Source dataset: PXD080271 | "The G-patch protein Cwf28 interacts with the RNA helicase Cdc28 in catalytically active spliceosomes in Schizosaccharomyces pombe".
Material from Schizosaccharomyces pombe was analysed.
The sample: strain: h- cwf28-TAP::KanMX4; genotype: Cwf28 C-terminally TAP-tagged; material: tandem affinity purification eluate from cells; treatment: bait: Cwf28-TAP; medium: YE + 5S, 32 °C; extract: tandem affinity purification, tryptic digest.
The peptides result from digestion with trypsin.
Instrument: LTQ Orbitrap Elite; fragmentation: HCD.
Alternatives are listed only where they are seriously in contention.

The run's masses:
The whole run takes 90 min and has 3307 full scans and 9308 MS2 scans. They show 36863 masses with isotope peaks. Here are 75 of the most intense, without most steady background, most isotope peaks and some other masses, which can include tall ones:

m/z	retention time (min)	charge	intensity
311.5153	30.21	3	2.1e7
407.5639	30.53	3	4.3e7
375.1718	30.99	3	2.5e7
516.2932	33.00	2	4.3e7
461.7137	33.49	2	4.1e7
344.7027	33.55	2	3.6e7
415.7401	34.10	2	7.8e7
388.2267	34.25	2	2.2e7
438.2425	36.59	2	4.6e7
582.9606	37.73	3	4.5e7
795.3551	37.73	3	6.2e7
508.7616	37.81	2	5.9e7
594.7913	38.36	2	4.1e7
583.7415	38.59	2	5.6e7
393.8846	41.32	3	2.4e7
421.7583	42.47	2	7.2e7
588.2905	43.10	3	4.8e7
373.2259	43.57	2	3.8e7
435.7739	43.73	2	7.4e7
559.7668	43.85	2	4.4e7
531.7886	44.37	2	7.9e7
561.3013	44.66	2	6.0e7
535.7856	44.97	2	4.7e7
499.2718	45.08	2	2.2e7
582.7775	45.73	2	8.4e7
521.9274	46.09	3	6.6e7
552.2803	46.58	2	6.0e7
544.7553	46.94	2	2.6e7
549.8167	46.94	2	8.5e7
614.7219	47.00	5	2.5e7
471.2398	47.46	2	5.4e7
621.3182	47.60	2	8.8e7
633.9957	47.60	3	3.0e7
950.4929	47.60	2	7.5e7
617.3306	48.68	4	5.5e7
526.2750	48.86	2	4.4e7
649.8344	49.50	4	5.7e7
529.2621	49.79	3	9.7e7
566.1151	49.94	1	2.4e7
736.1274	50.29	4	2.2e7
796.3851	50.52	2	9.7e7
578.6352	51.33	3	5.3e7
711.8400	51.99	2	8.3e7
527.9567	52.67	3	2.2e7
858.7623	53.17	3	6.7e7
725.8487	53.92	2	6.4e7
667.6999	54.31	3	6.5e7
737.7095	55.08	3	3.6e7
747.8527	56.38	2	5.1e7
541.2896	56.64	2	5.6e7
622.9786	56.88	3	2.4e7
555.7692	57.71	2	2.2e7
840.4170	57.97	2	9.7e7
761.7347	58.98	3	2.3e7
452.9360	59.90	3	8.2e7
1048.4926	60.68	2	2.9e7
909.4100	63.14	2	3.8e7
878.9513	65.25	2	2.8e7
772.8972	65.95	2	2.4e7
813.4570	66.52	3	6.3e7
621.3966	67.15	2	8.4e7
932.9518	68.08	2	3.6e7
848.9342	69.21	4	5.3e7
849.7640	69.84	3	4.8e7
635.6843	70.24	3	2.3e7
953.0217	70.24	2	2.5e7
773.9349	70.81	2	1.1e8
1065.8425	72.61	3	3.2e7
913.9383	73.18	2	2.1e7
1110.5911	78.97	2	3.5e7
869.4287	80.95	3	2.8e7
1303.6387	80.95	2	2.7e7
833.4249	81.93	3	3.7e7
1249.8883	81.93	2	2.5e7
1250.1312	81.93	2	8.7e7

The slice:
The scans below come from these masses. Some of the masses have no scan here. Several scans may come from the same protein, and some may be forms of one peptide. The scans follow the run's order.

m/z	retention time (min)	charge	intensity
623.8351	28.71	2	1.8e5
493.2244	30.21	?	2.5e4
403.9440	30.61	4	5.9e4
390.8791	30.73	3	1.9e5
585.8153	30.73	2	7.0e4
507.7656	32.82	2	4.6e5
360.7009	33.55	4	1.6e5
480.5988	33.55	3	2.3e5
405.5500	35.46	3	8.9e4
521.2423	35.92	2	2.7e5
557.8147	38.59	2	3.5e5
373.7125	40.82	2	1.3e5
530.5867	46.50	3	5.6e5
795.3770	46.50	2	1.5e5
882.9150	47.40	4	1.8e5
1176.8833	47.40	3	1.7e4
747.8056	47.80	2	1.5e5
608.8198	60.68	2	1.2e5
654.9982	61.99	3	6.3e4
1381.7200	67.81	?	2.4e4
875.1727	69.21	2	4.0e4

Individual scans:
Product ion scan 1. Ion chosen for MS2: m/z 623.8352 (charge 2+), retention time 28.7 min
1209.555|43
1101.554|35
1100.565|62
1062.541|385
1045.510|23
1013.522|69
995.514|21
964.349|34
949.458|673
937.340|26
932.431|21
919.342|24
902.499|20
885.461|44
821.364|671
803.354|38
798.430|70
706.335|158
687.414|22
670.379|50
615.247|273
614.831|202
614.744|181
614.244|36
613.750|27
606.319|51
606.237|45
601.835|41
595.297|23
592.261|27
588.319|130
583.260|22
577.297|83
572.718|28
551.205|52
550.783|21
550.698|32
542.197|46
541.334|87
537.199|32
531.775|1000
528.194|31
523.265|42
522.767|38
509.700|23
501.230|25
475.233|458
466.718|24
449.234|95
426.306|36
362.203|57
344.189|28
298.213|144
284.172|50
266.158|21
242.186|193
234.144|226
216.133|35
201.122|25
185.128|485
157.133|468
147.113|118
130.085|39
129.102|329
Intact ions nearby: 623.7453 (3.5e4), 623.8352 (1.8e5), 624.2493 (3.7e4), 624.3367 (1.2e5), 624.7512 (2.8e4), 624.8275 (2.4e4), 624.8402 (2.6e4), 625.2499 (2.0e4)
Top candidate: AIIKDEQSQSK
Reliability: almost certain
Ion assignments:
y1 147.113
y2 234.144
y3 362.203
y4 449.234
y5 577.297
y6 706.335
y7 821.364
y8 949.458
y8^2 475.233
y9 1062.541
y9^2 531.775
y10^2 588.319
b2 185.128
b3 298.213
b4 426.306
b5 541.334
b6 670.379
b7 798.430
b8 885.461
b9 1013.522
b10 1100.565
b10^2 550.783
y1-18 129.102
y1-17 130.085
y2-18 216.133
y3-18 344.189
y7-18 803.354
y8-17 932.431
y8-17^2 466.718
y9-17 1045.510
y9-18^2 522.767
y9-17^2 523.265
b9-18 995.514
a2 157.133
p-18^2 614.831
internal-IK 242.186
internal-KDEQ 501.230

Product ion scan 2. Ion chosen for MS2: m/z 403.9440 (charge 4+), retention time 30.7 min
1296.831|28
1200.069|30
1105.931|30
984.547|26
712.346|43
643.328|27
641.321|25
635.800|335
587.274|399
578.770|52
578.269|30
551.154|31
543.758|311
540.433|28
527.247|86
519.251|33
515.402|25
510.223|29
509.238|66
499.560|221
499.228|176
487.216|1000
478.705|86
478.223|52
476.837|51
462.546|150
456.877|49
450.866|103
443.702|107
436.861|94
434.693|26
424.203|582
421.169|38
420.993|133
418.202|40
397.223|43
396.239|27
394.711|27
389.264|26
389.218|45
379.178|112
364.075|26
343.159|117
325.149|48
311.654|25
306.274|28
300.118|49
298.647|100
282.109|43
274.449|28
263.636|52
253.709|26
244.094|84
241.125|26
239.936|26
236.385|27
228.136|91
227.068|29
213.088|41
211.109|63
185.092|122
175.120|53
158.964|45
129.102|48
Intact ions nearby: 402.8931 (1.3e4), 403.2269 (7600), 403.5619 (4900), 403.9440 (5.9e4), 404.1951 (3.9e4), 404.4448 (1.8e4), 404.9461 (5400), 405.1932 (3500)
Top candidate: VQDPSISEHEC(cam)RR
Reliability: almost certain
Ion assignments:
y1 175.120
y5^2 379.178
y6^2 443.702
y7^2 487.216
y7^3 325.149
y8^2 543.758
y9^2 587.274
y10^2 635.800
y10^3 424.203
y11^3 462.546
b2 228.136
b3 343.159
b5 527.247
y6-18^2 434.693
y7-17^2 478.705
y9-18^2 578.269
y9-17^2 578.770
b2-17 211.109
b5-18 509.238
b5-17 510.223
internal-PS 185.092
internal-DP 213.088
internal-QD 244.094
internal-DPS-18 282.109
internal-DPS 300.118

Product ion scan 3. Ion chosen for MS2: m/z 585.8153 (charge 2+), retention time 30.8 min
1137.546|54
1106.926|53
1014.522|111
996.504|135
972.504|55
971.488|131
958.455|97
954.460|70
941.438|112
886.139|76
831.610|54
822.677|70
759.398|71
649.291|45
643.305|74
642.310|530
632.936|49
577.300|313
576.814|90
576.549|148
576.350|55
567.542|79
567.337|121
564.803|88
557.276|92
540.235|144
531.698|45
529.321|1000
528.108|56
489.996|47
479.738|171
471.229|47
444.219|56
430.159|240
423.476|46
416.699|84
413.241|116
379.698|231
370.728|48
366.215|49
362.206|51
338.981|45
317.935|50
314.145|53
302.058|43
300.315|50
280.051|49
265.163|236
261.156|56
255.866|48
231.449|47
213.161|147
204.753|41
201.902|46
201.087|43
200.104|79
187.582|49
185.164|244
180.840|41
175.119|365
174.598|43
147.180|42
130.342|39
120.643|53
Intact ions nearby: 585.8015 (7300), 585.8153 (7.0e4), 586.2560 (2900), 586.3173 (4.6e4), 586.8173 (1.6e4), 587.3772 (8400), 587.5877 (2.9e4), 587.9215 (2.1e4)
Top candidate: LVAENDPTRR
Reliability: almost certain
Ion assignments:
y1 175.119
y4 529.321
y6^2 379.698
y7^2 444.219
y8 958.455
y8^2 479.738
b2 213.161
b4 413.241
b6 642.310
b9 996.504
y8-17 941.438
y8-17^2 471.229
a2 185.164
p-18^2 576.814
p-17^2 577.300
internal-AE 201.087
internal-AEND 430.159

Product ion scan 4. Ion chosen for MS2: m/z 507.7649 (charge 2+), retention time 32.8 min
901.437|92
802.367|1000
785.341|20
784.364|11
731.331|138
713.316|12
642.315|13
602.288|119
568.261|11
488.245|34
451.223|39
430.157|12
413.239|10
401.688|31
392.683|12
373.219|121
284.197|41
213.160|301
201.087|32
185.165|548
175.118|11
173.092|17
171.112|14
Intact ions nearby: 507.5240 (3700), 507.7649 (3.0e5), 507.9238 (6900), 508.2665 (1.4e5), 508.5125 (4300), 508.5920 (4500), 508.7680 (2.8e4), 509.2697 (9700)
Relative to scan 3, this peptide measures about 156.10 Da lighter. Shared peaks include scan 3's b2, b4, b6 and y1. Shifted by that mass, divided by the ion's charge: that scan's y4 to 373.219 (y3 here), y8 to 802.367 (y7 here), y8^2 to 401.688 (y7^2 here).
Top candidate: LVAENDPTR
Reliability: almost certain
Ion assignments:
y1 175.118
y3 373.219
y4 488.245
y5 602.288
y6 731.331
y7 802.367
y7^2 401.688
y8 901.437
y8^2 451.223
b2 213.160
b3 284.197
b4 413.239
b6 642.315
y6-18 713.316
y7-18 784.364
y7-17 785.341
y7-18^2 392.683
a2 185.165
internal-VA 171.112
internal-AE-28 173.092
internal-AE 201.087
internal-AEND 430.157

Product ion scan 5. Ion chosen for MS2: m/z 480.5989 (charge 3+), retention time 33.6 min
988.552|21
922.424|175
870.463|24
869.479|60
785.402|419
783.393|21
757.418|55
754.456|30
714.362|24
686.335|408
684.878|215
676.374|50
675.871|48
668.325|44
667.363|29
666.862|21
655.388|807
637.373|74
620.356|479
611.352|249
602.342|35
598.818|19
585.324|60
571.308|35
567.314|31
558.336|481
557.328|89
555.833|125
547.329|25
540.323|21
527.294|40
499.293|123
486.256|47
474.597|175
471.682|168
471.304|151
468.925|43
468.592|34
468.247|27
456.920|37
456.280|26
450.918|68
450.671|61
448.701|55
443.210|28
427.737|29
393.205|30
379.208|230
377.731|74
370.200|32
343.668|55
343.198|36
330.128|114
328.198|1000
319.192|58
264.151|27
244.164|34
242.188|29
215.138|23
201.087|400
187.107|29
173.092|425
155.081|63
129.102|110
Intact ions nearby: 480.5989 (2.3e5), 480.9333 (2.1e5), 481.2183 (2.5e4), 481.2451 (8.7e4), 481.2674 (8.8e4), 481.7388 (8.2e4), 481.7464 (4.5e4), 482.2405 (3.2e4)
Top candidate: AEELKDVPSARPK
Reliability: almost certain
Ion assignments:
y2 244.164
y4 471.304
y5 558.336
y6 655.388
y6^2 328.198
y7 754.456
y7^2 377.731
y8 869.479
y9^2 499.293
y10^2 555.833
y11^2 620.356
y12^2 684.878
y12^3 456.920
b2 201.087
b3 330.128
b4 443.210
b5 571.308
b6 686.335
b6^2 343.668
b7 785.402
b7^2 393.205
b11^2 598.818
y1-18 129.102
y5-18 540.323
y6-18 637.373
y6-18^2 319.192
y11-18^2 611.352
y12-18^2 675.871
b6-18 668.325
a2 173.092
p-18^3 474.597
internal-LK 242.188
internal-KDV 343.198
internal-LKDV 456.280
internal-ELKD 486.256
y12-18^2+i 676.374

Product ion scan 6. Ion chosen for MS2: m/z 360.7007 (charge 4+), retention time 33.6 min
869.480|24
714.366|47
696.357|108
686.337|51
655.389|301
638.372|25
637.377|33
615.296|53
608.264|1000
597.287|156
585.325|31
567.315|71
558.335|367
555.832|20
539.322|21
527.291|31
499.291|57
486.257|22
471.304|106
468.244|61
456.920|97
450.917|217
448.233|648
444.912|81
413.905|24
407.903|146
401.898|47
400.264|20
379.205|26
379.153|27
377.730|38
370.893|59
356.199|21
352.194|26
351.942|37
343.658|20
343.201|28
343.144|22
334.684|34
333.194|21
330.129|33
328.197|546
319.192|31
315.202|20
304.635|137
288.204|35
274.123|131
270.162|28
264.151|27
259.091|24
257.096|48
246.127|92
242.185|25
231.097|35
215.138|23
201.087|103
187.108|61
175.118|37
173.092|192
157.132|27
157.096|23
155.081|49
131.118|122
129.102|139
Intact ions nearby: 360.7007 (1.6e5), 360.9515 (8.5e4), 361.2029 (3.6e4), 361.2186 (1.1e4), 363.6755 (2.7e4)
The same neutral mass as scan 5, in a different charge state and at about the same time. The peaks in common include that scan's y5, y6, y6^2, y7^2, y8, y9^2, y10^2 and y12^3.
Top candidate: AEELKDVPSARPK
Reliability: almost certain
Ion assignments:
y3 400.264
y4 471.304
y5 558.335
y6 655.389
y6^2 328.197
y7^2 377.730
y8 869.480
y9^2 499.291
y9^3 333.194
y10^2 555.832
y10^3 370.893
y11^3 413.905
y12^3 456.920
b2 201.087
b3 330.129
b6 686.337
y1-18 129.102
y6-18 637.377
y6-18^2 319.192
a2 173.092
p-18^4 356.199
internal-ELKD 486.257

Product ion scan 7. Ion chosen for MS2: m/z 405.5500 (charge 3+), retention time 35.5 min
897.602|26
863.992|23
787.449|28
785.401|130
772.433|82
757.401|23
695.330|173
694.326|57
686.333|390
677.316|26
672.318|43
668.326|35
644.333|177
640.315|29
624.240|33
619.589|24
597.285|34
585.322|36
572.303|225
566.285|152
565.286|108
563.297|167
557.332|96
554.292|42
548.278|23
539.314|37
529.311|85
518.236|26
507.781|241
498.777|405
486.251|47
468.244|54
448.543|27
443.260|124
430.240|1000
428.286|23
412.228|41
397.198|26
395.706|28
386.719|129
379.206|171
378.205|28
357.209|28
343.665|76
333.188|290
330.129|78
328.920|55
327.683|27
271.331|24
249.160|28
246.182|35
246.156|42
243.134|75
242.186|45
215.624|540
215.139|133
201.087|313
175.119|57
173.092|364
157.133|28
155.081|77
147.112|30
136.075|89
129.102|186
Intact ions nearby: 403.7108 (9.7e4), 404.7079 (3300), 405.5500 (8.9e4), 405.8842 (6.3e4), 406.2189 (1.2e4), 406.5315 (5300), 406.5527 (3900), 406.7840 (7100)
Against scan 6, this peptide measures about 225.15 Da lighter. The peaks in common include scan 6's b2, b3 and b6. Shifted by that mass, divided by the ion's charge: that scan's y3 to 175.119 (y1 here), y4 to 246.156 (y2 here), y5 to 333.188 (y3 here), y6 to 430.240 (y4 here), y6^2 to 215.624 (y4^2 here).
Top candidate: AEELKDVPSAR
Reliability: almost certain
Ion assignments:
y1 175.119
y2 246.156
y3 333.188
y4 430.240
y4^2 215.624
y5 529.311
y6 644.333
y7 772.433
y7^2 386.719
y8^2 443.260
y9^2 507.781
y10^2 572.303
b2 201.087
b3 330.129
b6 686.333
b7 785.401
y4-18 412.228
y7-17^2 378.205
y9-18^2 498.777
y10-18^2 563.297
b6-18 668.326
a2 173.092
internal-EL-28 215.139
internal-LK 242.186
internal-EL 243.134

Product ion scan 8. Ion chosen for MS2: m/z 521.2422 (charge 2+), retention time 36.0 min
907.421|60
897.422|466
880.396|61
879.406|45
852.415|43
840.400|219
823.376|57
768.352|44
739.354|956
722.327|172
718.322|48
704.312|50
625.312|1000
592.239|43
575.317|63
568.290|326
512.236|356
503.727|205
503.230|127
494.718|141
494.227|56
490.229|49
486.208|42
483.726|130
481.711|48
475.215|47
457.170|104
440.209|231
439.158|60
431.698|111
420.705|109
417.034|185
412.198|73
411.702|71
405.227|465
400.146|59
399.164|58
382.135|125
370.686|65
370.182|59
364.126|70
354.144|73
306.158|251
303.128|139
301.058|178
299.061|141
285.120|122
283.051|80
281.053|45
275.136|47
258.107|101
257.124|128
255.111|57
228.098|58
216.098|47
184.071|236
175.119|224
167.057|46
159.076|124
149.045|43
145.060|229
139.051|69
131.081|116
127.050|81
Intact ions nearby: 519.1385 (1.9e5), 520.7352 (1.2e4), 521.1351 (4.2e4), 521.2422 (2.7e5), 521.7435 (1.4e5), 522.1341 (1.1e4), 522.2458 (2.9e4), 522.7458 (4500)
Top candidate: GSGTNGYVMR
Reliability: almost certain
Ion assignments:
y1 175.119
y2 306.158
y3 405.227
y4 568.290
y5 625.312
y6 739.354
y6^2 370.182
y7 840.400
y7^2 420.705
y8 897.422
b2 145.060
b4 303.128
y6-17 722.327
y7-17 823.376
y7-18^2 411.702
y8-18 879.406
y8-17 880.396
y8-18^2 440.209
y9-18^2 483.726
b2-18 127.050
b3-18 184.071
b4-18 285.120
b5-18 399.164
b5-17 400.146
b6-17 457.170
a4 275.136
p-18^2 512.236
internal-GT-28 131.081
internal-GT 159.076
internal-TN 216.098

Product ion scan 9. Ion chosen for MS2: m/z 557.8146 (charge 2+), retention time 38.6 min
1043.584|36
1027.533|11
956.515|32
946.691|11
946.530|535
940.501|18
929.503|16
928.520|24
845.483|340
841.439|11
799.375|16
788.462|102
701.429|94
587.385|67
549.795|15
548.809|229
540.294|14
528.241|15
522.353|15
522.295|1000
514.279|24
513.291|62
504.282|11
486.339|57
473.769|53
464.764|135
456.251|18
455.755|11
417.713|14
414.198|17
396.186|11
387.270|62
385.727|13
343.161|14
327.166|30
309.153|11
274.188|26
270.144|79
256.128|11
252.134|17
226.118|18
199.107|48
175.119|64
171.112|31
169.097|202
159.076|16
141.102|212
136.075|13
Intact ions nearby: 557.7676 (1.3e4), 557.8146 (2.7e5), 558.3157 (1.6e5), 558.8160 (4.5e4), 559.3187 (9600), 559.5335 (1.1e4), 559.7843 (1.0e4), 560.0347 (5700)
Top candidate: APTGSNTVLVR
Reliability: almost certain
Ion assignments:
y1 175.119
y2 274.188
y3 387.270
y4 486.339
y5 587.385
y6 701.429
y7 788.462
y8 845.483
y9 946.530
y9^2 473.769
y10 1043.584
y10^2 522.295
b2 169.097
b3 270.144
b4 327.166
b5 414.198
b6 528.241
b9 841.439
b10 940.501
y7-18^2 385.727
y9-18 928.520
y9-17 929.503
y9-18^2 464.764
y10-18^2 513.291
b3-18 252.134
b4-18 309.153
b5-18 396.186
a2 141.102
p-18^2 548.809
internal-TG 159.076
internal-PT-28 171.112
internal-PT 199.107
internal-PTG 256.128
internal-PTGS 343.161

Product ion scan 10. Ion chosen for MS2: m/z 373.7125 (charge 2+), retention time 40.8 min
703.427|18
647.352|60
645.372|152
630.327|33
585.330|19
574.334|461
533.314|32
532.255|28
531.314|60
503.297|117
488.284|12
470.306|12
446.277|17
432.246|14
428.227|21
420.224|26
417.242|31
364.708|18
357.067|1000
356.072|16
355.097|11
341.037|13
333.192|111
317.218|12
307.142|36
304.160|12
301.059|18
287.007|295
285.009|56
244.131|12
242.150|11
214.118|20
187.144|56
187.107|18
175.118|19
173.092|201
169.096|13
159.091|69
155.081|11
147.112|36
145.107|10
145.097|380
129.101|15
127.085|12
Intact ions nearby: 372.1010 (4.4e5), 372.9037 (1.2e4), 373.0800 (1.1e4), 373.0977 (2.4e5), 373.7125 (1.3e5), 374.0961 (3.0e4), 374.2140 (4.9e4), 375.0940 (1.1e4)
Top candidate: TAAGIWK
Reliability: almost certain
Ion assignments:
y1 147.112
y2 333.192
y3 446.277
y4 503.297
y5 574.334
y6 645.372
b2 173.092
b3 244.131
y1-18 129.101
b2-18 155.081
a2 145.097
p-18^2 364.708
internal-AGI 242.150
internal-AGIW 428.227
imm. W 159.091

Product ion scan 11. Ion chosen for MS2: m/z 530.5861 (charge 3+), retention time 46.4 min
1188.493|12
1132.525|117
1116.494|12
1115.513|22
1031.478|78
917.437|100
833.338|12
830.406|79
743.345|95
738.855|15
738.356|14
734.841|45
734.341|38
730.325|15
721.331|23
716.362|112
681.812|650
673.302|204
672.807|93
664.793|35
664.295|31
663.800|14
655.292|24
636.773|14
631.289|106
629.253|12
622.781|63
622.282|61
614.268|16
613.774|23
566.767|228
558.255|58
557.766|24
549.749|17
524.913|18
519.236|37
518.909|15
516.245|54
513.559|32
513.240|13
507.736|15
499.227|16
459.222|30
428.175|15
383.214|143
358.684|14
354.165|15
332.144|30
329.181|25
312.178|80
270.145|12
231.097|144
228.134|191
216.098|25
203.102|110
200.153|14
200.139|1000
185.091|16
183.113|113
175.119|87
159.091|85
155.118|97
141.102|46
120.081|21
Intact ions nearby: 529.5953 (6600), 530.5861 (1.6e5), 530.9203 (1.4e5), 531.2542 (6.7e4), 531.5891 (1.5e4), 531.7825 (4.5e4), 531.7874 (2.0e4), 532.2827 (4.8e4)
Top candidate: NITETNSNWFAHR
Reliability: almost certain
Ion assignments:
y1 175.119
y2 312.178
y3 383.214
y5 716.362
y5^2 358.684
y6 830.406
y7 917.437
y7^2 459.222
y8 1031.478
y8^2 516.245
y9 1132.525
y9^2 566.767
y10^2 631.289
y11^2 681.812
y12^2 738.356
b2 228.134
b3 329.181
y9-18^2 557.766
y9-17^2 558.255
y10-18^2 622.282
y10-17^2 622.781
y11-18^2 672.807
a2 200.139
p-17^3 524.913
internal-TE-28 203.102
internal-TN 216.098
internal-TE 231.097
internal-TET 332.144
internal-NWFA 519.236
imm. F 120.081
imm. W 159.091
y12^2+i 738.855

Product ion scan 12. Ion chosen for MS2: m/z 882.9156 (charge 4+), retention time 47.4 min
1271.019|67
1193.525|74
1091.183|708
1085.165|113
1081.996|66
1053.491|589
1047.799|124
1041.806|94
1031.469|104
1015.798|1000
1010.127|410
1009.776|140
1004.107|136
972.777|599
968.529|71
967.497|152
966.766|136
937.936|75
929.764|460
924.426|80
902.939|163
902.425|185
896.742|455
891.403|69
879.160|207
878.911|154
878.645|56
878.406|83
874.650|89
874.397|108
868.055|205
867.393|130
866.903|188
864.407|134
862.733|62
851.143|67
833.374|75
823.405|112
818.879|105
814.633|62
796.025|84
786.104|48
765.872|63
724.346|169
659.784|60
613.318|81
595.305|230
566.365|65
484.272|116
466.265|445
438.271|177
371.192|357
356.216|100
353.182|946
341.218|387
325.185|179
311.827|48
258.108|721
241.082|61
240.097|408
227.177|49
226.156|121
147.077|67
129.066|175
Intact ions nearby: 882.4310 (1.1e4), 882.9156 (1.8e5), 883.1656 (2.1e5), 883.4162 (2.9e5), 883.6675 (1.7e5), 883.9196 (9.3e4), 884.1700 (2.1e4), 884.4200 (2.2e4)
Top candidate: EQLLEEVSSQHSTDAAASDSNTNFGTENPKPPK
Reliability: highly likely
Ion assignments:
y3 341.218
y5 566.365
y14^2 765.872
y16^2 866.903
y17^2 902.425
y18^2 937.936
y23^3 796.025
y26^3 896.742
y27^3 929.764
y28^3 972.777
y29^3 1015.798
y30^3 1053.491
y31^3 1091.183
b2 258.108
b3 371.192
b4 484.272
b5 613.318
y2-18 226.156
b2-18 240.097
b2-17 241.082
b3-18 353.182
b4-18 466.265
b5-18 595.305
b6-18 724.346
b15-18^2 818.879
p-18^4 878.406
p-17^4 878.645
internal-LL 227.177
internal-LLE 356.216

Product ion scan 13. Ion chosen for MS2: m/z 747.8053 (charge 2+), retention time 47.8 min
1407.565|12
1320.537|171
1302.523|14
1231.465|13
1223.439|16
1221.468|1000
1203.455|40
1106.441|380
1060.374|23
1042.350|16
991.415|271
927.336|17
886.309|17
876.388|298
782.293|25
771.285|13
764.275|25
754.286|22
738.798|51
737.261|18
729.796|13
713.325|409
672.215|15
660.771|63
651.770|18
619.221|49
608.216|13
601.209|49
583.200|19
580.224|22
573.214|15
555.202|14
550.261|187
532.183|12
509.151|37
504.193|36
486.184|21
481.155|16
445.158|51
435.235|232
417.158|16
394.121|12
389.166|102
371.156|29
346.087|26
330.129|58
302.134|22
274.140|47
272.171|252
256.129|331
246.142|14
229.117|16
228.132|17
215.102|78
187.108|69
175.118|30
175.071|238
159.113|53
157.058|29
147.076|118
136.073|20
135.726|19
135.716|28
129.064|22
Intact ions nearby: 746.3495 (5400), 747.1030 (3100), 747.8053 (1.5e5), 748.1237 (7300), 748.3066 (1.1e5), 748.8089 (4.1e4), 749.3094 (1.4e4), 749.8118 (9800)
Top candidate: SSVDDDYYDYPR
Reliability: almost certain
Ion assignments:
y1 175.118
y2 272.171
y3 435.235
y4 550.261
y5 713.325
y6 876.388
y7 991.415
y8 1106.441
y9 1221.468
y10 1320.537
y10^2 660.771
y11 1407.565
b2 175.071
b3 274.140
b4 389.166
b5 504.193
b6 619.221
b9 1060.374
b10 1223.439
y9-18 1203.455
y10-18 1302.523
y10-18^2 651.770
b2-18 157.058
b3-18 256.129
b4-18 371.156
b5-18 486.184
b6-18 601.209
b7-18 764.275
b8-18 927.336
a2 147.076
a3 246.142
p-18^2 738.798
internal-SV-28 159.113
internal-SV 187.108
internal-VD 215.102
internal-SVD 302.134
internal-VDD 330.129
internal-DDD 346.087
internal-VDDD 445.158
internal-DDDY 509.151
imm. Y 136.073

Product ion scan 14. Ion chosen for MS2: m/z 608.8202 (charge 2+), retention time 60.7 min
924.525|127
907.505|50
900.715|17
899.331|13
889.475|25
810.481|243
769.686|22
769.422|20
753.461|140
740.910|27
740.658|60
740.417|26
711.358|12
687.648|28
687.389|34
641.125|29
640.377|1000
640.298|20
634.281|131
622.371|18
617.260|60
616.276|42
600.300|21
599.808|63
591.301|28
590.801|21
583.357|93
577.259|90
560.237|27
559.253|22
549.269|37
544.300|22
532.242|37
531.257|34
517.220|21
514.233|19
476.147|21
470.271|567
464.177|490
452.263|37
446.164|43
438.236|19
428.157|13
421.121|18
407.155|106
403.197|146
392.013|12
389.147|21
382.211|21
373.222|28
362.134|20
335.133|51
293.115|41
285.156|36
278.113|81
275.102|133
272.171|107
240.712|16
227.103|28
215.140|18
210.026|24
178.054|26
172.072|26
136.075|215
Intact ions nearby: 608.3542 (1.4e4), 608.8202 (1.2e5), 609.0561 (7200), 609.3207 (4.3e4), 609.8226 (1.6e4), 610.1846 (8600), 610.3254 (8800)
Top candidate: (ac)-SYNGIGLPTPR
Reliability: almost certain
Ion assignments:
y2 272.171
y3 373.222
y4 470.271
y5 583.357
y6 640.377
y7 753.461
y8 810.481
y9 924.525
y10^2 544.300
b2 293.115
b3 407.155
b4 464.177
b5 577.259
b6 634.281
y4-18 452.263
y6-18 622.371
y9-17 907.505
b2-18 275.102
b3-18 389.147
b4-18 446.164
b5-18 559.253
b5-17 560.237
b6-18 616.276
b6-17 617.260
a5 549.269
p-18^2 599.808
p-17^2 600.300
internal-NG 172.072
internal-YN 278.113
internal-NGI 285.156
internal-YNG 335.133
imm. Y 136.075

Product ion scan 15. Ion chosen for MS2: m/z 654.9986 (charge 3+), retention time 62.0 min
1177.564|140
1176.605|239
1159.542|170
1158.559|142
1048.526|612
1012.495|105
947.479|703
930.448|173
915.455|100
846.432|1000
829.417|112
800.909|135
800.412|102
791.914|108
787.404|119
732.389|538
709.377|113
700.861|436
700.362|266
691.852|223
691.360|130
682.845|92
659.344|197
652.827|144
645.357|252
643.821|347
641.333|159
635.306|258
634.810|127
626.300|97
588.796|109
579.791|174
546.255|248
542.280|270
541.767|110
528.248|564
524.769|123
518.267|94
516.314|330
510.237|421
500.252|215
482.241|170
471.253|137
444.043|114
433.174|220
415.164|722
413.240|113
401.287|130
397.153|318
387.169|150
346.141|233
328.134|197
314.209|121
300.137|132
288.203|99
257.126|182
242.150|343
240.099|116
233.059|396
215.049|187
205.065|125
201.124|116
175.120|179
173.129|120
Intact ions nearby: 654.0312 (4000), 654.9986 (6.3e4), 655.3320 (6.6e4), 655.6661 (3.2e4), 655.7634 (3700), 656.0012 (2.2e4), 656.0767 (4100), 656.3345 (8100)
Top candidate: not identified

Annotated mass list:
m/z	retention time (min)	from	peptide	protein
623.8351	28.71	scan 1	AIIKDEQSQSK	cwf21
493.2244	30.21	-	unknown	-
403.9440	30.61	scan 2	VQDPSISEHEC(cam)RR	cwf21
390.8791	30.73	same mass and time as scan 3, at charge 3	LVAENDPTRR	cyp7
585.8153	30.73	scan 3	LVAENDPTRR	cyp7
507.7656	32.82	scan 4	LVAENDPTR	cyp7
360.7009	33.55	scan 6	AEELKDVPSARPK	cyp7
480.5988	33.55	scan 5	AEELKDVPSARPK	cyp7
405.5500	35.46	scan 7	AEELKDVPSAR	cyp7
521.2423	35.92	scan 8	GSGTNGYVMR	cwf21
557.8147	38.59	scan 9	APTGSNTVLVR	rpl1801
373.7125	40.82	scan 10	TAAGIWK	rpl4302
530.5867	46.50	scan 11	NITETNSNWFAHR	cyp7
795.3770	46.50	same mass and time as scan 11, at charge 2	NITETNSNWFAHR	cyp7
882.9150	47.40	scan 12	EQLLEEVSSQHSTDAAASDSNTNFGTENPKPPK	cwf21
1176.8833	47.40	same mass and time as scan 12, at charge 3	EQLLEEVSSQHSTDAAASDSNTNFGTENPKPPK	cwf21
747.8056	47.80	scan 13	SSVDDDYYDYPR	cwf21
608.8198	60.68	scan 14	(ac)-SYNGIGLPTPR	cwf21
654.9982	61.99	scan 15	unknown	-
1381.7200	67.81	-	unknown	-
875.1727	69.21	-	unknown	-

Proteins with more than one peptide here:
- Scans 1, 2, 8, 12, 13 and 14: 6 peptides of Pre-mRNA-splicing factor cwf21 (cwf21, O14161). These scans cover residues 2-22, 49-61, 72-115 and 184-195 of its 293 residues.
- Scans 3, 4, 5, 6, 7 and 11: 5 peptides of Peptidylprolyl isomerase cyp7 (cyp7, O42941). These scans cover residues 411-433 and 442-454 of its 463 residues.